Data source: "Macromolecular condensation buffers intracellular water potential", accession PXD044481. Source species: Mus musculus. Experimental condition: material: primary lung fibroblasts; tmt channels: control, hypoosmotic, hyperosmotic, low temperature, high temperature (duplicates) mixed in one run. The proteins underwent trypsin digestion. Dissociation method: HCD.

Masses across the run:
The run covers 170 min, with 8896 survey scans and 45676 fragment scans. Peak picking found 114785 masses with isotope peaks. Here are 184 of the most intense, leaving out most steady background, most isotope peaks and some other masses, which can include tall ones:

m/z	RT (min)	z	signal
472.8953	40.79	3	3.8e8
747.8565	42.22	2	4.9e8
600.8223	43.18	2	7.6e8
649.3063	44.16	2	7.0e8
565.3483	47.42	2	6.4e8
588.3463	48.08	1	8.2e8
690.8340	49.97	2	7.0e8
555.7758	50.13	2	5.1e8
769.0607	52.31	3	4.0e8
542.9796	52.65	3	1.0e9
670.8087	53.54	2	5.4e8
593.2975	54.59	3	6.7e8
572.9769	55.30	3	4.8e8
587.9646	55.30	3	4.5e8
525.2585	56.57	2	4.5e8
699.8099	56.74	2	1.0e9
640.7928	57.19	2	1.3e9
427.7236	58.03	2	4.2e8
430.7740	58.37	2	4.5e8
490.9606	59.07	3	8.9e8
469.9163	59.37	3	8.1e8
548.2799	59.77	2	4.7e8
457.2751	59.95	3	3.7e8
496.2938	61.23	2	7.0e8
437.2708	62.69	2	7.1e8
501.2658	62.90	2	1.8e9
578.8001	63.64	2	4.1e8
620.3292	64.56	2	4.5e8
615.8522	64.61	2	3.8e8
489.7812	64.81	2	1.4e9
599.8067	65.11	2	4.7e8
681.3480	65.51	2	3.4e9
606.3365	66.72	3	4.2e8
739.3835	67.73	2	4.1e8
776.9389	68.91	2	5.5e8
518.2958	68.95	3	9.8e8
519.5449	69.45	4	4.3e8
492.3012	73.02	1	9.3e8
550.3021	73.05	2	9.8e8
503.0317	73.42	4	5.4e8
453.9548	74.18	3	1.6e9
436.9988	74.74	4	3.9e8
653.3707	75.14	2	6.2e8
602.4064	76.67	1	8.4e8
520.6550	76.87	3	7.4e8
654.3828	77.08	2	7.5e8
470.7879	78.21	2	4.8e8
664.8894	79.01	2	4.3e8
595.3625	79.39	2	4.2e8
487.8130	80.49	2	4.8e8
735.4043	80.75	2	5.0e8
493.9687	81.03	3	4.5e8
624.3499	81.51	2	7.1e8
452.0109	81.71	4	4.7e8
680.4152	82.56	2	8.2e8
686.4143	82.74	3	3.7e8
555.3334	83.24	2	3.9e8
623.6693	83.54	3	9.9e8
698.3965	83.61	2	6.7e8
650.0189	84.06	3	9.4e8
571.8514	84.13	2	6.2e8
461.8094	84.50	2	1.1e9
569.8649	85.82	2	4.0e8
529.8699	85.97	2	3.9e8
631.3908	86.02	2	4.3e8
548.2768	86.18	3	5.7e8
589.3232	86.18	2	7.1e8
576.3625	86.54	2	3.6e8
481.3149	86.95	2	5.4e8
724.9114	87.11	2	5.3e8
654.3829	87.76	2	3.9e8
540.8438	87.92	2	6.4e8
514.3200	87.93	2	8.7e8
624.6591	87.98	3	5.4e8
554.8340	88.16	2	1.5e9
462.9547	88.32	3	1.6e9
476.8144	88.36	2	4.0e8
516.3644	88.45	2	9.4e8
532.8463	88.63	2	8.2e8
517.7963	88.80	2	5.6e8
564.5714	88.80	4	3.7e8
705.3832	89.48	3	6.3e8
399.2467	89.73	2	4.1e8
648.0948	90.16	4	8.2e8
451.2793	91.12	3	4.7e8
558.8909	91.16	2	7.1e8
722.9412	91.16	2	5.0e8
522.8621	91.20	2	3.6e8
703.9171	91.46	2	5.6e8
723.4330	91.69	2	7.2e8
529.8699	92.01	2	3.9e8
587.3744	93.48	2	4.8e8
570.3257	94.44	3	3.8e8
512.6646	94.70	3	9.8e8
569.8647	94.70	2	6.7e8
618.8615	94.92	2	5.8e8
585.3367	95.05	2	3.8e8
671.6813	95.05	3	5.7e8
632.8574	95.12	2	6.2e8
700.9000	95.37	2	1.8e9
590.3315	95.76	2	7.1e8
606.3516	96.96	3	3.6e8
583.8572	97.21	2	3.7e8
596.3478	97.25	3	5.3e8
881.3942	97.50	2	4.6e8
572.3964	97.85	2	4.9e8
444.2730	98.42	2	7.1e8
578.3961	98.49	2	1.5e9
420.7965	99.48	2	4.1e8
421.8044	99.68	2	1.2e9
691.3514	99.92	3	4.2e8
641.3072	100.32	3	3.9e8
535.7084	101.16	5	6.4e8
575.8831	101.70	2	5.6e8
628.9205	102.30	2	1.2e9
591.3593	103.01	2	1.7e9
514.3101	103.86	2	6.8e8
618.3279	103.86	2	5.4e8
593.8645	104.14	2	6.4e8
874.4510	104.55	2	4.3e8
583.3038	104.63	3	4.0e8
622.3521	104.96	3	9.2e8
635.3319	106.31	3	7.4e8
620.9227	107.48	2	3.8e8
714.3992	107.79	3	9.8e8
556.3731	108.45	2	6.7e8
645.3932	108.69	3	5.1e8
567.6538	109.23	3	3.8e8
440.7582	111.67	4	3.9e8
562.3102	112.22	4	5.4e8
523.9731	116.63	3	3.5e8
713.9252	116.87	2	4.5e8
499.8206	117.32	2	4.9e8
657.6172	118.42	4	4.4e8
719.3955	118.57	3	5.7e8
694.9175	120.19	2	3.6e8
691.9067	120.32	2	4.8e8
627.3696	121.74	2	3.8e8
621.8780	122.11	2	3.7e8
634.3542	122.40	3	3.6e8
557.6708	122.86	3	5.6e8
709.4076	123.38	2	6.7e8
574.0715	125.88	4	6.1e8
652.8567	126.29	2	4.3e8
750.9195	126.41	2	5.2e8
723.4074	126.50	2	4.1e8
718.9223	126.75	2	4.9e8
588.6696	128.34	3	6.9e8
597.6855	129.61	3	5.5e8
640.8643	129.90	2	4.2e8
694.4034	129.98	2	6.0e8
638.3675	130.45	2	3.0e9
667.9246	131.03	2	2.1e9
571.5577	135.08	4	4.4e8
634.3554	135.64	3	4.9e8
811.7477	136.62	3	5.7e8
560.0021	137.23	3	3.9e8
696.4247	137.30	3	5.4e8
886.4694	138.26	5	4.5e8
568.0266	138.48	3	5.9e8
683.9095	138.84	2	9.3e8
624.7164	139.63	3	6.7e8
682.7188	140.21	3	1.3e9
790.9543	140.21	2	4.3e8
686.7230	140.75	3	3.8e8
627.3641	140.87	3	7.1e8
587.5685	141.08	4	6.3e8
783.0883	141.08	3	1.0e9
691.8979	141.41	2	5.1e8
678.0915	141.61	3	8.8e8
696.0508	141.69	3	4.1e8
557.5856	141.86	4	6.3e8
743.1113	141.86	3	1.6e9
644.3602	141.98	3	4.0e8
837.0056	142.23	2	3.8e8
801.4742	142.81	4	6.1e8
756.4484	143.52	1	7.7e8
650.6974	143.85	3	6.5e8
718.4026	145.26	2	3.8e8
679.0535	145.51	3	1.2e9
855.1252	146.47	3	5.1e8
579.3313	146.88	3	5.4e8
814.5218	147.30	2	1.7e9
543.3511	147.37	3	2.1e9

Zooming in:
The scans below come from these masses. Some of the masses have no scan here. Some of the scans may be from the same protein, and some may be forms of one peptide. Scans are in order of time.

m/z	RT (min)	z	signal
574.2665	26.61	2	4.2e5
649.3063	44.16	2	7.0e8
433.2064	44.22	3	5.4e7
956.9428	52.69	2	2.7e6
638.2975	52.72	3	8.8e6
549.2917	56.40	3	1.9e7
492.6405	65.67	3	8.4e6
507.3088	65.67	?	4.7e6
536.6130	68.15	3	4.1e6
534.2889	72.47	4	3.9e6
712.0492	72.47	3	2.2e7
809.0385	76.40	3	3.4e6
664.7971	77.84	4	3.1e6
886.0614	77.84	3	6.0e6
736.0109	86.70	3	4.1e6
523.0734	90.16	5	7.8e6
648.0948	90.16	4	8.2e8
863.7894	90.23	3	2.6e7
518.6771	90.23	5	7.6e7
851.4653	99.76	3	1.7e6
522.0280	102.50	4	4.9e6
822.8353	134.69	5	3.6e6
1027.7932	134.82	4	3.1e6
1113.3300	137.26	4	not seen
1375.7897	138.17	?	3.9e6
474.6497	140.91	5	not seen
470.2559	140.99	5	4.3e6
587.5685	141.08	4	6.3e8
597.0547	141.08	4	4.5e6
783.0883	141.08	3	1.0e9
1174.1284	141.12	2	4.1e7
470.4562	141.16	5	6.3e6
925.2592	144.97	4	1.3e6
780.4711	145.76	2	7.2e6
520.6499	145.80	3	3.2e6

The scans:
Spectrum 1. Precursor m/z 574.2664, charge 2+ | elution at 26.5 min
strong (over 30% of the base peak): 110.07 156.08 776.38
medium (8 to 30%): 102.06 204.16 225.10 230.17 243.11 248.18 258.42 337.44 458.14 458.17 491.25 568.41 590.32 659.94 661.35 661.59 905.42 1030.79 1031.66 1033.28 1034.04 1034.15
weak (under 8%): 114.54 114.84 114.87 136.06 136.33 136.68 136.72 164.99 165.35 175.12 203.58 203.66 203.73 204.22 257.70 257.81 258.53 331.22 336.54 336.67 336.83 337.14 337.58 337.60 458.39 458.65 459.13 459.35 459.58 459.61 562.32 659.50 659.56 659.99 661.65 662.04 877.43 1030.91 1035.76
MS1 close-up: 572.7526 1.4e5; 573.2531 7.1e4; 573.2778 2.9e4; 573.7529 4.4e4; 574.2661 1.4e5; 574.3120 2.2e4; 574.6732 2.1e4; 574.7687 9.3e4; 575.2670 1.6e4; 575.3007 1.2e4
Annotation:
- 102.06: imm E
- 110.07: imm H
- 156.08: y1
- 225.10: y2-H2O
- 230.17: tag ion
- 243.11: y2
- 331.22: b1
- 491.25: b2
- 562.32: a3
- 590.32: b3
- 661.35: b4
- 776.38: b5
- 877.43: a6
- 905.42: b6
Possible identities:
  [TMT6plex]-TC[Carbamidomethyl]VADESH: 99%
Protein: Albumin (ALB, P02769, Bos taurus), a common contaminant

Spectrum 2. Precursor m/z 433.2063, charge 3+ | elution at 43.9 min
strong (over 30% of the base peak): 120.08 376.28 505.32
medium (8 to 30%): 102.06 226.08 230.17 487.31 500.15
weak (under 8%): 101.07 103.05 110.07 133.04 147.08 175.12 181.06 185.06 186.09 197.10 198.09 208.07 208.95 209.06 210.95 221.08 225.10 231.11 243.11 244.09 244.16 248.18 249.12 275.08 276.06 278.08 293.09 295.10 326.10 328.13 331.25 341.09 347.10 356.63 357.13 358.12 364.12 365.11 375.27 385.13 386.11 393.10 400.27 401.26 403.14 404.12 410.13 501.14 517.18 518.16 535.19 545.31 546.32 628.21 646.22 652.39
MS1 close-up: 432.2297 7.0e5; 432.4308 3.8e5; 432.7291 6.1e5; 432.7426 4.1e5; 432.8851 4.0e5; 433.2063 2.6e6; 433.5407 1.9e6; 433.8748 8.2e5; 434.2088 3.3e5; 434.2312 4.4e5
Annotation:
- 101.07: a1
- 102.06: imm E
- 120.08: imm F
- 133.04: imm C(cam)
- 225.10: b2-H2O
- 226.08: b2-NH3
- 230.17: tag ion
- 243.11: b2
- 244.09: internal DQ
- 244.16: y2-H2O(2+)
- 275.08: internal NC[Carbamidomethyl]
- 276.06: internal C[Carbamidomethyl]D
- 376.28: y1
- 385.13: b3-H2O
- 386.11: b3-NH3
- 403.14: b3
- 404.12: internal C[Carbamidomethyl]DQ
- 487.31: y2-H2O
- 500.15: b4-H2O
- 501.14: b4-NH3
- 505.32: y2
- 518.16: b4
- 628.21: b5-H2O
- 646.22: b5
- 652.39: y3
Possible identities:
  QNC[Carbamidomethyl]DQFEK[TMT6plex]: 99%
Protein: Albumin (ALB, P02769, Bos taurus), a common contaminant

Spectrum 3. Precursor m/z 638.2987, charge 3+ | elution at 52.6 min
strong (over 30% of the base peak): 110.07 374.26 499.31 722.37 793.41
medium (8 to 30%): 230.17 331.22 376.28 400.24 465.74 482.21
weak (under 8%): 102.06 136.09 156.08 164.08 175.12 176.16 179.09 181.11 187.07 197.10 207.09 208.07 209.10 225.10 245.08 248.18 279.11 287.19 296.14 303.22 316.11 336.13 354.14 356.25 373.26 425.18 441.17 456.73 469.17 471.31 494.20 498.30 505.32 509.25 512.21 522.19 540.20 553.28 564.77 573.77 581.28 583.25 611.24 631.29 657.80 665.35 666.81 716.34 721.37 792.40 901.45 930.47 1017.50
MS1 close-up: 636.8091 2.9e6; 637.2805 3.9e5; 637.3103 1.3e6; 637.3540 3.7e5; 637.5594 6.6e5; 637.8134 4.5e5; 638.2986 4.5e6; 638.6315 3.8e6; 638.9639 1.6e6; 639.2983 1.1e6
Annotation:
- 102.06: imm E
- 110.07: imm H
- 181.11: internal HA-CO
- 187.07: internal AD
- 197.10: internal SH-CO
- 207.09: internal SH-H2O
- 209.10: internal HA
- 225.10: internal SH
- 230.17: tag ion
- 245.08: internal DE
- 296.14: internal SHA
- 303.22: a1
- 316.11: internal ADE
- 331.22: b1
- 336.13: internal ESH-H2O
- 354.14: internal ESH
- 376.28: y1
- 425.18: internal ESHA
- 456.73: y6-H2O(2+)
- 465.74: y6(2+)
- 469.17: internal DESH
- 482.21: b2
- 505.32: y2
- 509.25: y7(2+)
- 553.28: a3
- 564.77: y8-H2O(2+)
- 573.77: y8(2+)
- 581.28: b3
- 631.29: y9(2+)
- 657.80: y10-H2O(2+)
- 665.35: y3
- 666.81: y10(2+)
- 716.34: y11(2+)
- 722.37: y4
- 793.41: y5
- 930.47: y6
- 1017.50: y7
Possible identities:
  [TMT6plex]-TC[Trioxidation]VADESHAGC[Carbamidomethyl]EK[TMT6plex]: 90%
Protein: Albumin (ALB, P02769, Bos taurus), a common contaminant

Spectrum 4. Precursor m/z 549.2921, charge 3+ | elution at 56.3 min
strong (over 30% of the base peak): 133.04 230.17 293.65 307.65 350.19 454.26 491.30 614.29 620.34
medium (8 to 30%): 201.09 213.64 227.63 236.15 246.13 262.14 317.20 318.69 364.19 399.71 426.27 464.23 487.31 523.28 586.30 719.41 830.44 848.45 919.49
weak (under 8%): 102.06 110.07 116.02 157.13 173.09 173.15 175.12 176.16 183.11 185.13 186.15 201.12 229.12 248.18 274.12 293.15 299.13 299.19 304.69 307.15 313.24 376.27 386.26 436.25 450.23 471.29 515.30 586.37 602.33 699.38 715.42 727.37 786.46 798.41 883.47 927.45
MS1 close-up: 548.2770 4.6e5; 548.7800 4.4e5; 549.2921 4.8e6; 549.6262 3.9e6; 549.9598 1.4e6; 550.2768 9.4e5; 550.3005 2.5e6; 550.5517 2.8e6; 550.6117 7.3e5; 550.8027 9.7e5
Annotation:
- 102.06: imm E
- 110.07: imm H
- 133.04: imm C(cam)
- 157.13: internal IA-CO
- 173.09: internal AE-CO
- 185.13: internal IA
- 201.09: internal AE
- 201.12: internal EV-CO
- 227.63: b2(2+)
- 229.12: internal EV
- 230.17: tag ion
- 246.13: internal C[Carbamidomethyl]I-CO
- 274.12: internal C[Carbamidomethyl]I
- 307.65: b3(2+)
- 317.20: b1
- 364.19: b4(2+)
- 399.71: b5(2+)
- 426.27: a2
- 436.25: b2-H2O
- 454.26: b2
- 464.23: b6(2+)
- 487.31: internal EK[TMT6plex]
- 491.30: y2
- 586.30: a3
- 586.37: internal VEK[TMT6plex]
- 602.33: y3-H2O
- 614.29: b3
- 620.34: y3
- 699.38: a4
- 715.42: internal EVEK[TMT6plex]
- 719.41: y4
- 727.37: b4
- 798.41: b5
- 830.44: y5-H2O
- 848.45: y5
- 919.49: y6
- 927.45: b6
Possible identities:
  [TMT6plex]-SHC[Carbamidomethyl]IAEVEK[TMT6plex]D: 99%
Protein: Albumin (ALB, P02769, Bos taurus), a common contaminant

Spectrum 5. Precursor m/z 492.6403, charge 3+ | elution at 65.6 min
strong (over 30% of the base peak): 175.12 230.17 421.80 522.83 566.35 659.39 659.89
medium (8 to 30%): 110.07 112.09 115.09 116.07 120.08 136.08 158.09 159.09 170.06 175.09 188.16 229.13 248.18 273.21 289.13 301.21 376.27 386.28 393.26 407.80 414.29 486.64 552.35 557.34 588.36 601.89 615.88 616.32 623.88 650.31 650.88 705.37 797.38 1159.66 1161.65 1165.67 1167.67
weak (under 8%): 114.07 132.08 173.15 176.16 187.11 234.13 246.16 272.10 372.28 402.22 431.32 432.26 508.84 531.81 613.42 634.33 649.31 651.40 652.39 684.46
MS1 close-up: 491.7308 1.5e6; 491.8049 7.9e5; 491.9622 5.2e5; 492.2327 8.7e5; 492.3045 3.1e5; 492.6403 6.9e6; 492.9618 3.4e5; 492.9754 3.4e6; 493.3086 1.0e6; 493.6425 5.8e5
Annotation:
- 112.09: imm R-NH3
- 158.09: y1-NH3
- 159.09: imm W
- 175.12: y1
- 187.11: internal SV
- 229.13: y2-NH3
- 230.17: tag ion
- 246.16: y2
- 273.21: a1
- 301.21: b1
- 386.28: b3(2+)
- 414.29: b2
- 421.80: b4(2+)
- 432.26: y4
- 486.64: precursor-H2O(3+)
- 522.83: b5(2+)
- 531.81: y7(2+)
- 557.34: b6-H2O(2+)
- 566.35: b6(2+)
- 588.36: y8(2+)
- 615.88: b7(2+)
- 616.32: y5-H2O
- 634.33: y5
- 651.40: b8(2+)
- 705.37: y6
Possible identities:
  [TMT6plex]-ALK[TMT6plex]AW[Oxidation]SVAR: 90%
Protein: Albumin (ALB, P02769, Bos taurus), a common contaminant

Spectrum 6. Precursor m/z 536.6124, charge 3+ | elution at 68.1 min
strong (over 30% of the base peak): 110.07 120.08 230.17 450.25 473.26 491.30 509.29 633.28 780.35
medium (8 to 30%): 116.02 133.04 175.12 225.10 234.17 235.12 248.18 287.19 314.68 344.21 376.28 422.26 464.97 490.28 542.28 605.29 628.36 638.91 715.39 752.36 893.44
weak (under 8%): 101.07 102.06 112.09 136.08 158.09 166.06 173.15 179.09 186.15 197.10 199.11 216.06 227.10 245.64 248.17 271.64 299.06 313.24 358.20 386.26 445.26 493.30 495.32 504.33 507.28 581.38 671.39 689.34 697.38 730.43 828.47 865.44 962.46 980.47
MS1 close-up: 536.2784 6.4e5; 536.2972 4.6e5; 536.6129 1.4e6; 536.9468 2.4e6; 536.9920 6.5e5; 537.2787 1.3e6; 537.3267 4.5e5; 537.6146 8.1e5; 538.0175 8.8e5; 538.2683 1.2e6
Annotation:
- 102.06: imm E
- 110.07: imm H
- 120.08: imm F
- 133.04: imm C(cam)
- 197.10: internal SH-CO
- 225.10: internal SH
- 230.17: tag ion
- 314.68: y3(2+)
- 344.21: b1
- 358.20: y4(2+)
- 445.26: a2
- 473.26: b2
- 491.30: y2
- 495.32: internal HK[TMT6plex]
- 605.29: a3
- 628.36: y3
- 633.28: b3
- 697.38: y4-H2O
- 715.39: y4
- 752.36: a4
- 780.35: b4
- 828.47: y5
- 865.44: a5
- 893.44: b5
- 962.46: b6-H2O
- 980.47: b6
Possible identities:
  [TMT6plex]-NEC[Carbamidomethyl]FLSHK[TMT6plex]D: 99%
Protein: Albumin (ALB, P02769, Bos taurus), a common contaminant

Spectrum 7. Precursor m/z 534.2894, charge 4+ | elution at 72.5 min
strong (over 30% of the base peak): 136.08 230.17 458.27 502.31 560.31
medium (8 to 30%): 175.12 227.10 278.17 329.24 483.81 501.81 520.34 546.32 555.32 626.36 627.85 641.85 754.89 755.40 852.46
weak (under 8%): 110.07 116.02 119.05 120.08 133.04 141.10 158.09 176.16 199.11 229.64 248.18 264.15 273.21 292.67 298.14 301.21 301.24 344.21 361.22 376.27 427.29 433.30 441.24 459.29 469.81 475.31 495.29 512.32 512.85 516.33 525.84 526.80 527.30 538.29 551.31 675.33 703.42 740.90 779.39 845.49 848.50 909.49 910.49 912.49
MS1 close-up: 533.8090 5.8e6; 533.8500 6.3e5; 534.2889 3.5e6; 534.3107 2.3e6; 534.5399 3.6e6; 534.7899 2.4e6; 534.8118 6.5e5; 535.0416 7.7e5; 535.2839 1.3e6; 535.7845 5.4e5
Annotation:
- 133.04: imm C(cam)
- 136.08: imm Y
- 158.09: y1-NH3
- 175.12: y1
- 199.11: internal PE-CO
- 227.10: internal PE
- 229.64: y4(2+)
- 230.17: tag ion
- 278.17: y5(2+)
- 298.14: internal PEA
- 301.24: a1
- 329.24: b1
- 361.22: y3
- 441.24: y4-NH3
- 458.27: y4
- 538.29: y5-NH3
- 551.31: b6-H2O(2+)
- 555.32: y5
- 560.31: b6(2+)
- 626.36: y6
- 641.85: b7(2+)
- 675.33: b4
- 754.89: b9(2+)
- 755.40: y7
- 852.46: y8
Possible identities:
  [TMT6plex]-VEC[Carbamidomethyl]GSK[TMT6plex]YPEAPPSVR: 99%
Protein: Ubiquitin-conjugating enzyme E2 variant 2 (Ube2v2, Q9D2M8)

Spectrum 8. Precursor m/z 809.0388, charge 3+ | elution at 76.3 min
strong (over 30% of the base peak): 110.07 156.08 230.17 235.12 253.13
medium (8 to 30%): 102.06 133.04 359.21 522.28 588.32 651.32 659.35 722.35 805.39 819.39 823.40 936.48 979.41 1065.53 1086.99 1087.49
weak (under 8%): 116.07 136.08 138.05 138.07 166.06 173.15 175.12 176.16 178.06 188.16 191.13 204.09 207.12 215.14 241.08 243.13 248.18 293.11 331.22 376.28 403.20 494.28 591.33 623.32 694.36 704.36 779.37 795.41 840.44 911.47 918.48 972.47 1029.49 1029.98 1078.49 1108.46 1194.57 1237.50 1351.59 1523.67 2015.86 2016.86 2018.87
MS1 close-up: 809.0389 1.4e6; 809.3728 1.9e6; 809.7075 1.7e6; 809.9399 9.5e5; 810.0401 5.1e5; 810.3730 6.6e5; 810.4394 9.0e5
Annotation:
- 102.06: imm E
- 110.07: imm H
- 133.04: imm C(cam)
- 136.08: imm Y
- 138.07: y1-H2O
- 156.08: y1
- 215.14: internal TL
- 230.17: tag ion
- 235.12: y2-H2O
- 243.13: internal LE
- 253.13: y2
- 293.11: internal YE
- 331.22: a1
- 359.21: b1
- 494.28: a2
- 522.28: b2
- 588.32: internal K[TMT6plex]DD
- 623.32: a3
- 651.32: b3
- 659.35: internal AK[TMT6plex]DD
- 694.36: a4
- 704.36: internal C[Carbamidomethyl]AK[TMT6plex]D
- 722.35: b4
- 795.41: a5
- 805.39: b5-H2O
- 823.40: b5
- 840.44: y5
- 911.47: y6
- 918.48: b6-H2O
- 936.48: b6
- 1029.49: b13(2+)
- 1029.98: b13(2+) isotope
- 1065.53: b7
- 1078.49: b14-NH3(2+)
- 1086.99: b14(2+)
- 1194.57: b8
Possible identities:
  [TMT6plex]-EYEATLEEC[Carbamidomethyl]C[Carbamidomethyl]AK[TMT6plex]DDPH: 99%
Protein: Albumin (ALB, P02769, Bos taurus), a common contaminant

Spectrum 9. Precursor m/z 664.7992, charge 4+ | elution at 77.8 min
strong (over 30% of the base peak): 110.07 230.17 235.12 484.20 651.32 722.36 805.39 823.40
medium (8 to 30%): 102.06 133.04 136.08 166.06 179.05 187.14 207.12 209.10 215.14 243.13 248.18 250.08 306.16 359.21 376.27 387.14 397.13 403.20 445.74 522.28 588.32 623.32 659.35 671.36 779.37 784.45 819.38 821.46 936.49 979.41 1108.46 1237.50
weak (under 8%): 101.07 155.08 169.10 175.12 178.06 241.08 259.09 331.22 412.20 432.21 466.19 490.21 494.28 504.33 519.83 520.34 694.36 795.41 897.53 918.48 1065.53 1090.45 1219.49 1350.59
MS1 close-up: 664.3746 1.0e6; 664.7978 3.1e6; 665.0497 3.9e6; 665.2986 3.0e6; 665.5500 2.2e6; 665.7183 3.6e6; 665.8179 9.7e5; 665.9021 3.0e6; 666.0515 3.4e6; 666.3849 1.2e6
Against scan 8, this peptide measures about 231.07 Da heavier. The peaks in common include that scan's b1, b2, b3, b4, b5, b6 and b7. Moved by the same mass: scan 8's y1 to 387.14 (y3 here), y2 to 484.20 (y4 here).
Annotation:
- 102.06: imm E
- 110.07: imm H
- 133.04: imm C(cam)
- 136.08: imm Y
- 179.05: y1
- 187.14: internal TL-CO
- 207.12: internal PH-CO
- 209.10: internal HA
- 215.14: internal TL
- 230.17: tag ion
- 235.12: internal PH
- 241.08: internal EE-H2O
- 243.13: internal LE
- 250.08: y2
- 259.09: internal EE
- 306.16: internal PHA
- 331.22: a1
- 359.21: b1
- 387.14: y3
- 466.19: y4-H2O
- 484.20: y4
- 494.28: a2
- 522.28: b2
- 588.32: internal K[TMT6plex]DD
- 623.32: a3
- 651.32: b3
- 659.35: internal AK[TMT6plex]DD
- 694.36: a4
- 722.36: b4
- 795.41: a5
- 805.39: b5-H2O
- 823.40: b5
- 918.48: b6-H2O
- 936.49: b6
- 1065.53: b7
Possible identities:
  [TMT6plex]-EYEATLEEC[Carbamidomethyl]C[Carbamidomethyl]AK[TMT6plex]DDPHAC[Carbamidomethyl]: 99%
Protein: Albumin (ALB, P02769, Bos taurus), a common contaminant

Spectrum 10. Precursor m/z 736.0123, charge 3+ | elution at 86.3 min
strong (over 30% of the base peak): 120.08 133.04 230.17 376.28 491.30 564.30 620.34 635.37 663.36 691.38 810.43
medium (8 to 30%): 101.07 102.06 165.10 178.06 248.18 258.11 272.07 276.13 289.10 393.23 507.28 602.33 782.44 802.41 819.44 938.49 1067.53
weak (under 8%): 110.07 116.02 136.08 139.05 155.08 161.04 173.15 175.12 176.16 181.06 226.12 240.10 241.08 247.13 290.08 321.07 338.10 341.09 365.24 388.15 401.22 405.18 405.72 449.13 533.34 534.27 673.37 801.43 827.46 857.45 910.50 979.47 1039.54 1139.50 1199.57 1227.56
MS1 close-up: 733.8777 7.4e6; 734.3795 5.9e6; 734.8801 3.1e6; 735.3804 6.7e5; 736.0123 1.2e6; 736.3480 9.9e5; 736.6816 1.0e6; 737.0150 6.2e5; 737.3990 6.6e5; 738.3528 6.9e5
Annotation:
- 101.07: imm Q
- 102.06: imm E
- 120.08: imm F
- 133.04: imm C(cam)
- 136.08: imm Y
- 230.17: tag ion
- 240.10: internal QE-H2O
- 258.11: internal QE
- 272.07: internal EC[Carbamidomethyl]-H2O
- 276.13: internal FQ
- 289.10: internal C[Carbamidomethyl]Q
- 290.08: internal EC[Carbamidomethyl]
- 321.07: internal C[Carbamidomethyl]C[Carbamidomethyl]
- 365.24: a1
- 376.28: y1
- 393.23: b1
- 401.22: y5-H2O(2+)
- 405.18: internal FQE
- 449.13: internal C[Carbamidomethyl]C[Carbamidomethyl]Q
- 491.30: y2
- 507.28: b2
- 564.30: b3
- 602.33: y3-H2O
- 620.34: y3
- 635.37: a4
- 663.36: b4
- 673.37: y4-H2O
- 691.38: y4
- 782.44: a5
- 801.43: y5-H2O
- 802.41: y5-NH3
- 810.43: b5
- 819.44: y5
- 910.50: a6
- 938.49: b6
- 979.47: y6
- 1039.54: a7
- 1067.53: b7
- 1139.50: y7
- 1199.57: a8
- 1227.56: b8
Possible identities:
  [TMT6plex]-YNGVFQEC[Carbamidomethyl]C[Carbamidomethyl]QAEDK[TMT6plex]: 99%
Protein: Albumin (ALB, P02769, Bos taurus), a common contaminant

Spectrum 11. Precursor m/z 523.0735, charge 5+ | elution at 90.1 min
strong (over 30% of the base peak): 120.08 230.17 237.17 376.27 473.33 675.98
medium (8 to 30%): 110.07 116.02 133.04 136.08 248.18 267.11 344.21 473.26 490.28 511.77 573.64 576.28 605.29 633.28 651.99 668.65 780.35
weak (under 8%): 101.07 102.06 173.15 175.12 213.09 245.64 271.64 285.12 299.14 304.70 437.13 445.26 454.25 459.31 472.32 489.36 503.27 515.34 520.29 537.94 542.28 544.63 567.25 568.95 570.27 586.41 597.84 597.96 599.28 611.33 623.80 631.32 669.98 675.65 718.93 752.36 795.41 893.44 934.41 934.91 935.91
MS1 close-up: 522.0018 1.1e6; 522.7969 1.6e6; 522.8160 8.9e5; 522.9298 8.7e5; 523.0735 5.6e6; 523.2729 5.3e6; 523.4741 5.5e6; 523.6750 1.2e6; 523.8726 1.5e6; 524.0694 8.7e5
Relative to scan 6, the neutral mass is about 1003.52 Da heavier. The peaks in common include that scan's b1, b2, b3, b4 and b5.
Annotation:
- 102.06: imm E
- 110.07: imm H
- 120.08: imm F
- 133.04: imm C(cam)
- 230.17: tag ion
- 237.17: y2(2+)
- 344.21: b1
- 376.27: y1
- 437.13: internal DSPD[Cation:Na]
- 445.26: a2
- 454.25: y6(2+)
- 473.26: b2
- 473.33: y2
- 511.77: y7(2+)
- 544.63: y10(3+)
- 568.95: b10(3+)
- 573.64: y11(3+)
- 586.41: y3
- 597.96: b11(3+)
- 605.29: a3
- 611.33: y12(3+)
- 633.28: b3
- 675.98: b13(3+)
- 752.36: a4
- 780.35: b4
- 795.41: b9(2+)
- 893.44: b5
Possible identities:
  [TMT6plex]-NEC[Carbamidomethyl]FLSHK[TMT6plex]DDSPDLPK[TMT6plex] with a sodium ion in place of a proton (+21.982 Da) (unlocalised): 90%
Protein: Albumin (ALB, P02769, Bos taurus), a common contaminant

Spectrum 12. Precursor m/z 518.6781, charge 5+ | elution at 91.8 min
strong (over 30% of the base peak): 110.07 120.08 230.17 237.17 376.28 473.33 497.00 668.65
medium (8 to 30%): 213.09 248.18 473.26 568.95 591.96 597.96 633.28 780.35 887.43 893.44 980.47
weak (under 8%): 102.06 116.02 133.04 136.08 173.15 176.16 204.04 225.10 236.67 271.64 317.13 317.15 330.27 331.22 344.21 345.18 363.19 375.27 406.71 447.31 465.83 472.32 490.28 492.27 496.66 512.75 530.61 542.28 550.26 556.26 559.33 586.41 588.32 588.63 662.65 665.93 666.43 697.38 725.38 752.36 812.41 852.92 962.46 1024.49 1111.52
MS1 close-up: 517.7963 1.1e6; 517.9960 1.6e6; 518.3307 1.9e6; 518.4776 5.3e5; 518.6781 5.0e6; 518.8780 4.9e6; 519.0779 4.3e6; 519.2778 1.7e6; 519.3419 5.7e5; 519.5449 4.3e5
Relative to scan 11, the neutral mass is about 21.98 Da lighter. Recurring here: scan 11's b4, b5, b10(3+), b11(3+), y1, y2, y2(2+) and y3. Moved by the same mass, divided by the ion's charge: scan 11's b13(3+) to 668.65.
Annotation:
- 102.06: imm E
- 110.07: imm H
- 120.08: imm F
- 133.04: imm C(cam)
- 213.09: internal PD
- 225.10: internal SH
- 230.17: tag ion
- 237.17: y2(2+)
- 344.21: b1
- 376.28: y1
- 473.26: b2
- 473.33: y2
- 492.27: b8(3+)
- 530.61: b9(3+)
- 550.26: b7-H2O(2+)
- 568.95: b10(3+)
- 586.41: y3
- 588.32: internal K[TMT6plex]DD
- 597.96: b11(3+)
- 633.28: b3
- 668.65: b13(3+)
- 697.38: internal SHK[TMT6plex]D
- 725.38: internal HK[TMT6plex]DD
- 752.36: a4
- 780.35: b4
- 852.92: b10(2+)
- 887.43: b11-H2O(2+)
- 893.44: b5
- 962.46: b6-H2O
- 980.47: b6
Possible identities:
  [TMT6plex]-NEC[Carbamidomethyl]FLSHK[TMT6plex]DDSPDLPK[TMT6plex]: 99%
Protein: Albumin (ALB, P02769, Bos taurus), a common contaminant

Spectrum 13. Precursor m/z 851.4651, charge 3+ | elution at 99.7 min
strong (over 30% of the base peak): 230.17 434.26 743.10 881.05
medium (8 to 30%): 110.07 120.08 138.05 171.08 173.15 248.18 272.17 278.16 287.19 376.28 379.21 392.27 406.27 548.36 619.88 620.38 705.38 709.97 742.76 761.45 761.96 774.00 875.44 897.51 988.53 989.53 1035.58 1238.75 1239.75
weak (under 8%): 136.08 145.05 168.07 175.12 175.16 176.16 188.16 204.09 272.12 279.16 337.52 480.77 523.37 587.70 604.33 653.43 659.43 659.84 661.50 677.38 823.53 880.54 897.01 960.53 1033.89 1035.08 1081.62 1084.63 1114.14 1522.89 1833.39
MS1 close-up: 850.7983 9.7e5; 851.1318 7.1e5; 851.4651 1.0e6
Annotation: none made
Possible identities: no reliable match

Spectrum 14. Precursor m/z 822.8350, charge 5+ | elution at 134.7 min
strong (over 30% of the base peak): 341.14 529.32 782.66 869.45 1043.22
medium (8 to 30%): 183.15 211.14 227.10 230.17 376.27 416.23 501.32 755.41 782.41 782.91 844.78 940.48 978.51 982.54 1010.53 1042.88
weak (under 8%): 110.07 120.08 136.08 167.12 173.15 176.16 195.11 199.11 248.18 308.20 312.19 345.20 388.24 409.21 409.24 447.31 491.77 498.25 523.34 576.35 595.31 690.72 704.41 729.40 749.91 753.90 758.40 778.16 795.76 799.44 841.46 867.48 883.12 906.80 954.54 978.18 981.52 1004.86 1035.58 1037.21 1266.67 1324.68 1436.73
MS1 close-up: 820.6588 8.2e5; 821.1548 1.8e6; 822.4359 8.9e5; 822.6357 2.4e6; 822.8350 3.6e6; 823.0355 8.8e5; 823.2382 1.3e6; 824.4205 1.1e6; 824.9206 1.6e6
Annotation:
- 120.08: imm F
- 136.08: imm Y
- 167.12: internal PP-CO
- 183.15: internal IP-CO
- 195.11: internal PP
- 199.11: internal PE-CO
- 211.14: internal IP
- 227.10: internal PE
- 230.17: tag ion
- 308.20: internal LPP
- 312.19: internal PLT
- 341.14: internal PEN
- 345.20: b1
- 376.27: y1
- 388.24: a2
- 409.24: internal PPLT
- 416.23: b2
- 447.31: y2
- 498.25: internal PLTAD
- 501.32: a3
- 529.32: b3
- 576.35: y3
- 595.31: internal PPLTAD
- 690.72: y11(3+)
- 704.41: y4
- 749.91: y8(2+)
- 755.41: b5
- 795.76: y14(3+)
- 799.44: y9(2+)
- 841.46: a6
- 844.78: y15(3+)
- 867.48: y5
- 869.45: b6
- 883.12: y16(3+)
- 906.80: y17(3+)
- 940.48: y18(3+)
- 954.54: a7
- 978.18: y19(3+)
- 978.51: y19(3+) isotope
- 981.52: y6
- 982.54: b7
- 1010.53: y20(3+)
- 1035.58: y11(2+)
- 1042.88: y21(3+)
- 1043.22: b22(3+)
- 1266.67: y15(2+)
Possible identities:
  [TMT6plex]-DAIPENLPPLTADFAEDK[TMT6plex]DVC[Carbamidomethyl]K[TMT6plex]NYQEAK[TMT6plex] as its M+2 isotope: 90%
Protein: Albumin (ALB, P02769, Bos taurus), a common contaminant

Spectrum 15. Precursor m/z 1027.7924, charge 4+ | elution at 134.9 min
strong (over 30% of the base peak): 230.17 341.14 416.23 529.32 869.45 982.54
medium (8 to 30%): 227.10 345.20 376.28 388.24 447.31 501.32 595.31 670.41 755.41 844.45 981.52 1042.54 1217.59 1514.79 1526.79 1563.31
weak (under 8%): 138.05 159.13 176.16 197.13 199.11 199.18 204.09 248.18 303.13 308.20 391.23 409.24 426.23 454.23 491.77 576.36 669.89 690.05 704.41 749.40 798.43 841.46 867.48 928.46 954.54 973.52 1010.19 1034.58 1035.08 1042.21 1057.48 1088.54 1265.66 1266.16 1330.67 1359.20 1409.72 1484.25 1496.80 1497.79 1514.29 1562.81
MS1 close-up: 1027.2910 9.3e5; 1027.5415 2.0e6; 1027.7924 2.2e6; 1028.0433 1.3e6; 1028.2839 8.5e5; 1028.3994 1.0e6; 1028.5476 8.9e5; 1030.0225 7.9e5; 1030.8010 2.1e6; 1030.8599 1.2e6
Annotation:
- 199.11: internal PE-CO
- 227.10: internal PE
- 230.17: tag ion
- 308.20: internal LPP
- 341.14: internal PEN
- 345.20: b1
- 376.28: y1
- 388.24: a2
- 409.24: internal PPLT
- 416.23: b2
- 447.31: y2
- 454.23: internal IPEN
- 501.32: a3
- 529.32: b3
- 576.36: y3
- 595.31: internal PPLTAD
- 669.89: y7(2+)
- 704.41: y4
- 755.41: b5
- 841.46: a6
- 867.48: y5
- 869.45: b6
- 954.54: a7
- 981.52: y6
- 982.54: b7
Possible identities:
  [TMT6plex]-DAIPENLPPLTADFAEDK[TMT6plex]DVC[Carbamidomethyl]K[TMT6plex]NYQEAK[TMT6plex]: 90%
Protein: Albumin (ALB, P02769, Bos taurus), a common contaminant

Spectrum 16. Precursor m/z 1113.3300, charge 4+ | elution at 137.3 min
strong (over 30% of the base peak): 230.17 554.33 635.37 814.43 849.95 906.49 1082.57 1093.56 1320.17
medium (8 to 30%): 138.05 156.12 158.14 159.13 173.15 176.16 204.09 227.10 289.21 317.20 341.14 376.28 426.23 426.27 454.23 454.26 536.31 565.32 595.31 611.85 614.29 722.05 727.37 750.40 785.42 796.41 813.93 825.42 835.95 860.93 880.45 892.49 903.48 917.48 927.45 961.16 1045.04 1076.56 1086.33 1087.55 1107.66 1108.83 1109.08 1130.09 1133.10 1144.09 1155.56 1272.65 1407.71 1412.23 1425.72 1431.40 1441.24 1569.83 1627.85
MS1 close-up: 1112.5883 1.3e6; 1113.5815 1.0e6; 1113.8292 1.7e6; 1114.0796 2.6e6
Relative to scan 4, this peptide measures about 2804.44 Da heavier. The peaks in common include scan 4's b1, b2, b3, b4 and b6.
Annotation:
- 230.17: tag ion
- 289.21: a1
- 317.20: b1
- 376.28: y1
- 426.27: a2
- 454.26: b2
- 536.31: y2
- 554.33: y5(2+)
- 595.31: internal PPLTAD
- 611.85: y6(2+)
- 614.29: b3
- 635.37: y3
- 722.05: y15(3+)
- 727.37: b4
- 750.40: y4
- 785.42: y9(2+)
- 814.43: b10(2+)
- 849.95: b11(2+)
- 880.45: y19(3+)
- 906.49: b12(2+)
- 927.45: b6
- 961.16: b22(3+)
- 1082.57: y15(2+)
- 1087.55: b15(2+)
- 1107.66: y5
- 1108.83: precursor-H2O(4+)
- 1109.08: precursor-NH3(4+)
- 1144.09: b16(2+)
- 1155.56: b8
- 1272.65: b28(3+)
- 1320.17: y19(2+)
- 1412.23: y21(2+)
- 1441.24: b22(2+)
- 1569.83: y9
- 1627.85: b10
Possible identities:
  [TMT6plex]-SHC[Carbamidomethyl]IAEVEK[TMT6plex]DAIPENLPPLTADFAEDK[TMT6plex]DVC[Carbamidomethyl]K[TMT6plex] + a sodium ion in place of a proton (+21.982 Da) (site open): 90%
Protein: Albumin (ALB, P02769, Bos taurus), a common contaminant

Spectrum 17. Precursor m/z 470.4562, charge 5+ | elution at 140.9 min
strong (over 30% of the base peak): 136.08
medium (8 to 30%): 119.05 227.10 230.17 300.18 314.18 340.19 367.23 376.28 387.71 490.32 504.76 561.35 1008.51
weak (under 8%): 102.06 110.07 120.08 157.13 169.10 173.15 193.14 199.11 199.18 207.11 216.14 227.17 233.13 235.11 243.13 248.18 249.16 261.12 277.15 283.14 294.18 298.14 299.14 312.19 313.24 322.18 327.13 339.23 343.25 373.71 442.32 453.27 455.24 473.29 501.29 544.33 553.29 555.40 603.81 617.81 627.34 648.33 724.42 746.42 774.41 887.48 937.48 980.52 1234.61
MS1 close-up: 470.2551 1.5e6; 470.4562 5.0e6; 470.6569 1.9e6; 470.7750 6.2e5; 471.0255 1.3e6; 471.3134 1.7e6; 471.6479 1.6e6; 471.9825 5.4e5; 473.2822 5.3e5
Annotation:
- 102.06: imm E
- 110.07: imm H
- 120.08: imm F
- 136.08: imm Y
- 169.10: internal AP
- 199.11: internal PE-CO
- 199.18: internal LL-CO
- 207.11: internal YA-CO
- 227.10: internal PE
- 227.17: internal LL
- 230.17: tag ion
- 233.13: internal PY-CO
- 235.11: internal YA
- 243.13: internal EL
- 249.16: internal LY-CO
- 261.12: internal PY
- 277.15: internal LY
- 298.14: internal APE
- 299.14: internal YY-CO
- 314.18: b3(2+)
- 322.18: internal PEL-H2O
- 327.13: internal YY
- 339.23: a1
- 340.19: internal PEL
- 367.23: b1
- 376.28: y1
- 387.71: b4(2+)
- 453.27: internal PELL
- 473.29: y2-NH3
- 490.32: y2
- 504.76: b6(2+)
- 544.33: y3-NH3
- 553.29: b7(2+)
- 561.35: y3
- 617.81: b8(2+)
- 627.34: b3
- 724.42: y4
- 746.42: a4
- 774.41: b4
- 887.48: y5
- 937.48: b5
- 980.52: a6
- 1008.51: b6
- 1234.61: b8
Possible identities:
  [TMT6plex]-HPYFYAPELLYYANK[TMT6plex] as its M+1 isotope: 99%
Protein: Albumin (ALB, P02769, Bos taurus), a common contaminant

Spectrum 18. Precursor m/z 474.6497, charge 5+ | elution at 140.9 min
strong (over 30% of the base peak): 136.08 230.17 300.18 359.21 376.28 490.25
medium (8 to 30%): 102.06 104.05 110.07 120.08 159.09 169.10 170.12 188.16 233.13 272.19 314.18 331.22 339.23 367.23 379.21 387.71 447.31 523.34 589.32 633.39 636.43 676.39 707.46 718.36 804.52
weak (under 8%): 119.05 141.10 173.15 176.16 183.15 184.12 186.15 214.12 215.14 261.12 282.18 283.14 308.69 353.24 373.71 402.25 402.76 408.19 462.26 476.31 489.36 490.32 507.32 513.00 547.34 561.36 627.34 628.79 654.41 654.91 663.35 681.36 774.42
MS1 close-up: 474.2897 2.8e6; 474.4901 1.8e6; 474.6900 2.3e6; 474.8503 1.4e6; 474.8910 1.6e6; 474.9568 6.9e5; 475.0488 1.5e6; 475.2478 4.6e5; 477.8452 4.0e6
Annotation:
- 110.07: imm H
- 120.08: imm F
- 136.08: imm Y
- 184.12: b1(2+)
- 230.17: tag ion
- 314.18: b3(2+)
- 339.23: a1
- 367.23: b1
- 376.28: y1
- 387.71: b4(2+)
- 408.19: internal PYF
- 490.32: y2
- 627.34: b3
- 628.79: b8(2+)
- 681.36: y9(2+)
- 774.42: b4
Possible identities:
  [TMT6plex]-HPYFYAPELLYYANK[TMT6plex] + a sodium ion in place of a proton (+21.982 Da) (site open): 90%
Protein: Albumin (ALB, P02769, Bos taurus), a common contaminant

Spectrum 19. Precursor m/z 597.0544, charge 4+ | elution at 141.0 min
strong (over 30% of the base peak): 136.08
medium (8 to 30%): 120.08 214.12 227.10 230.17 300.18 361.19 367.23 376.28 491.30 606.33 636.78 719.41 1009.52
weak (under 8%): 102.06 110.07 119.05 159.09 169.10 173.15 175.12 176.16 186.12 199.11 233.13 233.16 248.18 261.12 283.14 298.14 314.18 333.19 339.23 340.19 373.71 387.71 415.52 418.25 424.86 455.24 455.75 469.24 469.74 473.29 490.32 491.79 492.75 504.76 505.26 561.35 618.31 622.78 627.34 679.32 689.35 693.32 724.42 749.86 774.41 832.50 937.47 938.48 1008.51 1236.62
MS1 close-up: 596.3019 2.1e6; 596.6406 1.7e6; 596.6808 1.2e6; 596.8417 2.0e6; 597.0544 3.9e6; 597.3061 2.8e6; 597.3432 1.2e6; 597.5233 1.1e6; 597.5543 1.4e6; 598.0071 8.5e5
Compared with scan 18, this peptide measures about 15.98 Da heavier. The peaks in common include scan 18's b1, b3, b3(2+), b4, b4(2+), y1 and y2. Moved by the same mass, divided by the ion's charge: that scan's b8(2+) to 636.78, y9(2+) to 689.35.
Annotation:
- 110.07: imm H
- 120.08: imm F
- 136.08: imm Y
- 169.10: internal AP
- 230.17: tag ion
- 233.13: internal PY-CO
- 261.12: internal PY
- 314.18: b3(2+)
- 339.23: a1
- 367.23: b1
- 376.28: y1
- 387.71: b4(2+)
- 469.24: b5(2+)
- 473.29: y2-NH3
- 490.32: y2
- 504.76: b6(2+)
- 561.35: y3
- 627.34: b3
- 636.78: b8(2+)
- 689.35: y9(2+)
- 693.32: b9(2+)
- 724.42: y4
- 749.86: b10(2+)
- 774.41: b4
- 937.47: b5
- 1008.51: b6
Possible identities:
  [TMT6plex]-HPYFYAPELLYYANK[TMT6plex] + a calcium ion in place of two protons (+37.947 Da) (site open): 90%
Protein: Albumin (ALB, P02769, Bos taurus), a common contaminant

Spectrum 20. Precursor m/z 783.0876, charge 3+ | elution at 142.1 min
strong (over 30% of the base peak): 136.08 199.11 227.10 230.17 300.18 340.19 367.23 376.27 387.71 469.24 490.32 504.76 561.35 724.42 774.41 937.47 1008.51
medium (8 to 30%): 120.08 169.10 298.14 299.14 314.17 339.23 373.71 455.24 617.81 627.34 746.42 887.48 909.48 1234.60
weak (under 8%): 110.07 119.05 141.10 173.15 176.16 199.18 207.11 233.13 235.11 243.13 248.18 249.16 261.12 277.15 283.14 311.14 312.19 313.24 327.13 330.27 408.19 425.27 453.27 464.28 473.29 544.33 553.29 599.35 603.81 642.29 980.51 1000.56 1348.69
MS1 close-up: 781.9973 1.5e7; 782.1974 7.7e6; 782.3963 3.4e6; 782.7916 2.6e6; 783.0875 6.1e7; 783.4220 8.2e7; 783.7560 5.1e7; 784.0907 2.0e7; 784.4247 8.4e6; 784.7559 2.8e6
Against scan 18, the neutral mass is about 21.97 Da lighter. Recurring here: scan 18's b1, b3, b3(2+), b4, b4(2+), y1 and y2. Moved by the same mass, divided by the ion's charge: that scan's b8(2+) to 617.81.
Annotation:
- 110.07: imm H
- 120.08: imm F
- 136.08: imm Y
- 141.10: internal AP-CO
- 169.10: internal AP
- 199.11: internal PE-CO
- 207.11: internal YA-CO
- 227.10: internal PE
- 230.17: tag ion
- 233.13: internal PY-CO
- 235.11: internal YA
- 243.13: internal EL
- 249.16: internal LY-CO
- 261.12: internal PY
- 277.15: internal LY
- 283.14: internal YF-CO
- 298.14: internal APE
- 299.14: internal YY-CO
- 311.14: internal YF
- 314.17: b3(2+)
- 327.13: internal YY
- 339.23: a1
- 340.19: internal PEL
- 367.23: b1
- 376.27: y1
- 387.71: b4(2+)
- 408.19: internal PYF
- 453.27: internal PELL
- 464.28: b2
- 469.24: b5(2+)
- 473.29: y2-NH3
- 490.32: y2
- 504.76: b6(2+)
- 544.33: y3-NH3
- 553.29: b7(2+)
- 561.35: y3
- 599.35: a3
- 617.81: b8(2+)
- 627.34: b3
- 642.29: internal PYFYA
- 724.42: y4
- 746.42: a4
- 774.41: b4
- 887.48: y5
- 909.48: a5
- 937.47: b5
- 980.51: a6
- 1000.56: y6
- 1008.51: b6
- 1234.60: b8
Possible identities:
  [TMT6plex]-HPYFYAPELLYYANK[TMT6plex]: 99%
Protein: Albumin (ALB, P02769, Bos taurus), a common contaminant

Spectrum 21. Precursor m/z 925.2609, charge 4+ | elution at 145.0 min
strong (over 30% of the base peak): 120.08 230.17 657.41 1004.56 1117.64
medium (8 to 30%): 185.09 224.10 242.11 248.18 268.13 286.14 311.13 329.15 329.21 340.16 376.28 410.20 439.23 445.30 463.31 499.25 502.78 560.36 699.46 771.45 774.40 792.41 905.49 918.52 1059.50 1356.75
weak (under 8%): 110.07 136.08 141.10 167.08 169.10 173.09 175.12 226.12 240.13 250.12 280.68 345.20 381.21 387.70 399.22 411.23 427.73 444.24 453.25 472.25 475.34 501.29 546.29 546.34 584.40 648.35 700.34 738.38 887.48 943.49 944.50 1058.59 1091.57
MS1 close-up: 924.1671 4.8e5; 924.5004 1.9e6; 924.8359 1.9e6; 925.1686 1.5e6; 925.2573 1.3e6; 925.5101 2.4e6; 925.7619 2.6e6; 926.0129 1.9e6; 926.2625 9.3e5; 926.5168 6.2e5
Annotation:
- 120.08: imm F
- 141.10: internal AP-CO
- 167.08: internal PS-H2O
- 169.10: internal AP
- 185.09: internal PS
- 224.10: internal PSG-H2O
- 226.12: internal PAG
- 230.17: tag ion
- 242.11: internal PSG
- 268.13: internal PST-H2O
- 280.68: y3(2+)
- 286.14: internal PST
- 329.15: internal PSGS
- 329.21: y4(2+)
- 340.16: internal PAGN
- 345.20: b1
- 376.28: y1
- 399.22: internal PSTL
- 439.23: internal PAGNV
- 445.30: y2-H2O
- 463.31: y2
- 499.25: internal PSGSVA
- 501.29: b3
- 560.36: y3
- 648.35: b4
- 657.41: y4
- 771.45: y5
- 774.40: b6-H2O
- 792.41: b6
- 887.48: b7-H2O
- 905.49: b7
- 918.52: y6
- 1004.56: b8
- 1117.64: b9
- 1356.75: y11
Possible identities:
  [TMT6plex]-DVGFGSLVLPSGSVAGSLAPSTLPAGNVFNPPSK[TMT6plex]: 90%
Protein: SR-related and CTD-associated factor 8 (Scaf8, Q6DID3)

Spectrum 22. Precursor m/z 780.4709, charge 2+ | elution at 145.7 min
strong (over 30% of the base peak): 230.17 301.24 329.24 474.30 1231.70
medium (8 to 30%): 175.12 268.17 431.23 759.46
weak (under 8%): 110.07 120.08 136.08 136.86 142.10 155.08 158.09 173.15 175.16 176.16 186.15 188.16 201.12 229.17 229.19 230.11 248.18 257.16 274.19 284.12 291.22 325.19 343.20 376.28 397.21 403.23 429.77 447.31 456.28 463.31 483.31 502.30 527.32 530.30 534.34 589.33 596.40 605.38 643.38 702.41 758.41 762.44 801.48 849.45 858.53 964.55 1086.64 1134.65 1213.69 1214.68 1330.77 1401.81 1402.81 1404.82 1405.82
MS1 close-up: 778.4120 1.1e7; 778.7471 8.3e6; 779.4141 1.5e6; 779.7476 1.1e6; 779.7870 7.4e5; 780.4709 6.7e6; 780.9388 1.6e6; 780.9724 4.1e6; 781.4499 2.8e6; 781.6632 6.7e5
Annotation:
- 136.08: imm Y
- 155.08: internal PG
- 158.09: y1-NH3
- 175.12: y1
- 201.12: internal SI
- 230.17: tag ion
- 257.16: y2-NH3
- 268.17: internal PGL
- 274.19: y2
- 301.24: a1
- 329.24: b1
- 343.20: y6-NH3(2+)
- 431.23: internal PGLY
- 474.30: y4
- 483.31: b3
- 530.30: internal PGLYV
- 589.33: y5
- 596.40: b4
- 643.38: internal PGLYVI
- 702.41: y6
- 759.46: b5
- 801.48: y7
- 858.53: b6
- 964.55: y8
- 1086.64: b8
- 1134.65: y10
- 1213.69: y11-H2O
- 1214.68: y11-NH3
- 1231.70: y11
Possible identities:
  [TMT6plex]-VPGLYVIDSIVR: 99%
Protein: SR-related and CTD-associated factor 8 (Scaf8, Q6DID3) (or a close relative)

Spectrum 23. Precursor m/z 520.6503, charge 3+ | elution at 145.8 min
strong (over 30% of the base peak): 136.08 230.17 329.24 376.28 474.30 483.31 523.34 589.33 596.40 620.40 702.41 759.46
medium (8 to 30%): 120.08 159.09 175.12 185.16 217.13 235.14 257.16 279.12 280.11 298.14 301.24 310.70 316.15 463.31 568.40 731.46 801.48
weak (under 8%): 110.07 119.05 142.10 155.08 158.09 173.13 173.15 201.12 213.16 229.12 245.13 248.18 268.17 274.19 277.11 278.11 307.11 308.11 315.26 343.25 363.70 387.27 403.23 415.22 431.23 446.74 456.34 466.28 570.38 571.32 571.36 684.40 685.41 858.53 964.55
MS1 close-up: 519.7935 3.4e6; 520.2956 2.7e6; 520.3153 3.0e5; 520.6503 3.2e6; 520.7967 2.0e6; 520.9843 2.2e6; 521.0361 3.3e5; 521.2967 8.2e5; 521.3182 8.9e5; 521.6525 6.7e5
Same neutral mass as scan 22, in a different charge state and at about the same time. The peaks in common include that scan's b6, y1, y2, y4, y5, y6, y7 and y8.
Annotation:
- 136.08: imm Y
- 155.08: internal PG
- 158.09: y1-NH3
- 173.13: internal SI-CO
- 175.12: y1
- 185.16: internal VI-CO
- 201.12: internal SI
- 213.16: internal VI
- 229.12: internal ID
- 230.17: tag ion
- 257.16: y2-NH3
- 268.17: internal PGL
- 274.19: y2
- 298.14: internal IDS-H2O
- 301.24: a1
- 316.15: internal IDS
- 329.24: b1
- 387.27: y3
- 415.22: internal VIDS
- 431.23: internal PGLY
- 474.30: y4
- 483.31: b3
- 568.40: a4
- 571.32: y5-H2O
- 589.33: y5
- 596.40: b4
- 684.40: y6-H2O
- 702.41: y6
- 731.46: a5
- 759.46: b5
- 801.48: y7
- 858.53: b6
- 964.55: y8
Possible identities:
  [TMT6plex]-VPGLYVIDSIVR: 99%
Protein: SR-related and CTD-associated factor 8 (Scaf8, Q6DID3) (or a close relative)

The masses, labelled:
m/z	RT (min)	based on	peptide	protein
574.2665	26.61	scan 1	[TMT6plex]-TC[Carbamidomethyl]VADESH	ALB of Bos taurus, a contaminant
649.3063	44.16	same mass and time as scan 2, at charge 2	QNC[Carbamidomethyl]DQFEK[TMT6plex]	ALB of Bos taurus, a contaminant
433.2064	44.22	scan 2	QNC[Carbamidomethyl]DQFEK[TMT6plex]	ALB of Bos taurus, a contaminant
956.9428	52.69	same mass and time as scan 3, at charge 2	[TMT6plex]-TC[Trioxidation]VADESHAGC[Carbamidomethyl]EK[TMT6plex]	ALB of Bos taurus, a contaminant
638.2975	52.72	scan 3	[TMT6plex]-TC[Trioxidation]VADESHAGC[Carbamidomethyl]EK[TMT6plex]	ALB of Bos taurus, a contaminant
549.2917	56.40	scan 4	[TMT6plex]-SHC[Carbamidomethyl]IAEVEK[TMT6plex]D	ALB of Bos taurus, a contaminant
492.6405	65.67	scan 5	[TMT6plex]-ALK[TMT6plex]AW[Oxidation]SVAR	ALB of Bos taurus, a contaminant
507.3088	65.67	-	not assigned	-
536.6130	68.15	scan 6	[TMT6plex]-NEC[Carbamidomethyl]FLSHK[TMT6plex]D	ALB of Bos taurus, a contaminant
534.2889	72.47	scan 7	[TMT6plex]-VEC[Carbamidomethyl]GSK[TMT6plex]YPEAPPSVR	Ube2v2
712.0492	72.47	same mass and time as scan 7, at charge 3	[TMT6plex]-VEC[Carbamidomethyl]GSK[TMT6plex]YPEAPPSVR	Ube2v2
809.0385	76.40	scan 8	[TMT6plex]-EYEATLEEC[Carbamidomethyl]C[Carbamidomethyl]AK[TMT6plex]DDPH	ALB of Bos taurus, a contaminant
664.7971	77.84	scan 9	[TMT6plex]-EYEATLEEC[Carbamidomethyl]C[Carbamidomethyl]AK[TMT6plex]DDPHAC[Carbamidomethyl]	ALB of Bos taurus, a contaminant
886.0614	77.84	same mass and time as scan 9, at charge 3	[TMT6plex]-EYEATLEEC[Carbamidomethyl]C[Carbamidomethyl]AK[TMT6plex]DDPHAC[Carbamidomethyl]	ALB of Bos taurus, a contaminant
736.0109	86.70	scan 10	[TMT6plex]-YNGVFQEC[Carbamidomethyl]C[Carbamidomethyl]QAEDK[TMT6plex]	ALB of Bos taurus, a contaminant
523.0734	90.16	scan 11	[TMT6plex]-NEC[Carbamidomethyl]FLSHK[TMT6plex]DDSPDLPK[TMT6plex] plus a sodium ion in place of a proton (+21.982 Da), site not determined	ALB of Bos taurus, a contaminant
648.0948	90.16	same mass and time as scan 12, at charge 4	[TMT6plex]-NEC[Carbamidomethyl]FLSHK[TMT6plex]DDSPDLPK[TMT6plex]	ALB of Bos taurus, a contaminant
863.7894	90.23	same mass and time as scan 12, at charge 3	[TMT6plex]-NEC[Carbamidomethyl]FLSHK[TMT6plex]DDSPDLPK[TMT6plex]	ALB of Bos taurus, a contaminant
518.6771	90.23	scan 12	[TMT6plex]-NEC[Carbamidomethyl]FLSHK[TMT6plex]DDSPDLPK[TMT6plex]	ALB of Bos taurus, a contaminant
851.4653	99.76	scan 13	not assigned	-
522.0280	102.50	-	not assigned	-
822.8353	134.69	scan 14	[TMT6plex]-DAIPENLPPLTADFAEDK[TMT6plex]DVC[Carbamidomethyl]K[TMT6plex]NYQEAK[TMT6plex] as its M+2 isotope	ALB of Bos taurus, a contaminant
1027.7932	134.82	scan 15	[TMT6plex]-DAIPENLPPLTADFAEDK[TMT6plex]DVC[Carbamidomethyl]K[TMT6plex]NYQEAK[TMT6plex]	ALB of Bos taurus, a contaminant
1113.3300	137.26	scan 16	[TMT6plex]-SHC[Carbamidomethyl]IAEVEK[TMT6plex]DAIPENLPPLTADFAEDK[TMT6plex]DVC[Carbamidomethyl]K[TMT6plex] and a sodium ion in place of a proton (+21.982 Da), position not fixed by the fragments	ALB of Bos taurus, a contaminant
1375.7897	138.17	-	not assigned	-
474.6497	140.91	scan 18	[TMT6plex]-HPYFYAPELLYYANK[TMT6plex] + a sodium ion in place of a proton (+21.982 Da) (site open)	ALB of Bos taurus, a contaminant
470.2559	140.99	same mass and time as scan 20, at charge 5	[TMT6plex]-HPYFYAPELLYYANK[TMT6plex]	ALB of Bos taurus, a contaminant
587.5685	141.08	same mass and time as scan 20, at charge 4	[TMT6plex]-HPYFYAPELLYYANK[TMT6plex]	ALB of Bos taurus, a contaminant
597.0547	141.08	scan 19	[TMT6plex]-HPYFYAPELLYYANK[TMT6plex] with a calcium ion in place of two protons (+37.947 Da) (unlocalised)	ALB of Bos taurus, a contaminant
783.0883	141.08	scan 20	[TMT6plex]-HPYFYAPELLYYANK[TMT6plex]	ALB of Bos taurus, a contaminant
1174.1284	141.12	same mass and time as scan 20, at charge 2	[TMT6plex]-HPYFYAPELLYYANK[TMT6plex]	ALB of Bos taurus, a contaminant
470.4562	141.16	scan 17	[TMT6plex]-HPYFYAPELLYYANK[TMT6plex] as its M+1 isotope	ALB of Bos taurus, a contaminant
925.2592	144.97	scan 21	[TMT6plex]-DVGFGSLVLPSGSVAGSLAPSTLPAGNVFNPPSK[TMT6plex]	Scaf8
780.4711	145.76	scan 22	[TMT6plex]-VPGLYVIDSIVR	Scaf8 (or a close relative)
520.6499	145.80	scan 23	[TMT6plex]-VPGLYVIDSIVR	Scaf8 (or a close relative)

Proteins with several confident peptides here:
- Scans 1, 2, 3, 4, 5, 6, 8, 9, 10, 11, 12, 14, 15, 16, 17, 18, 19 and 20: 13 peptides of Albumin (ALB, P02769, Bos taurus), a common contaminant. These scans cover residues 76-88, 123-138, 169-197, 233-241, 310-346, 375-392 and 413-420 of its 607 residues.
- Scans 21, 22 and 23: 2 peptides of SR-related and CTD-associated factor 8 (Scaf8, Q6DID3). These scans cover residues 60-71 and 729-762 of its 1268 residues. 1 of the peptides could also come from a close relative.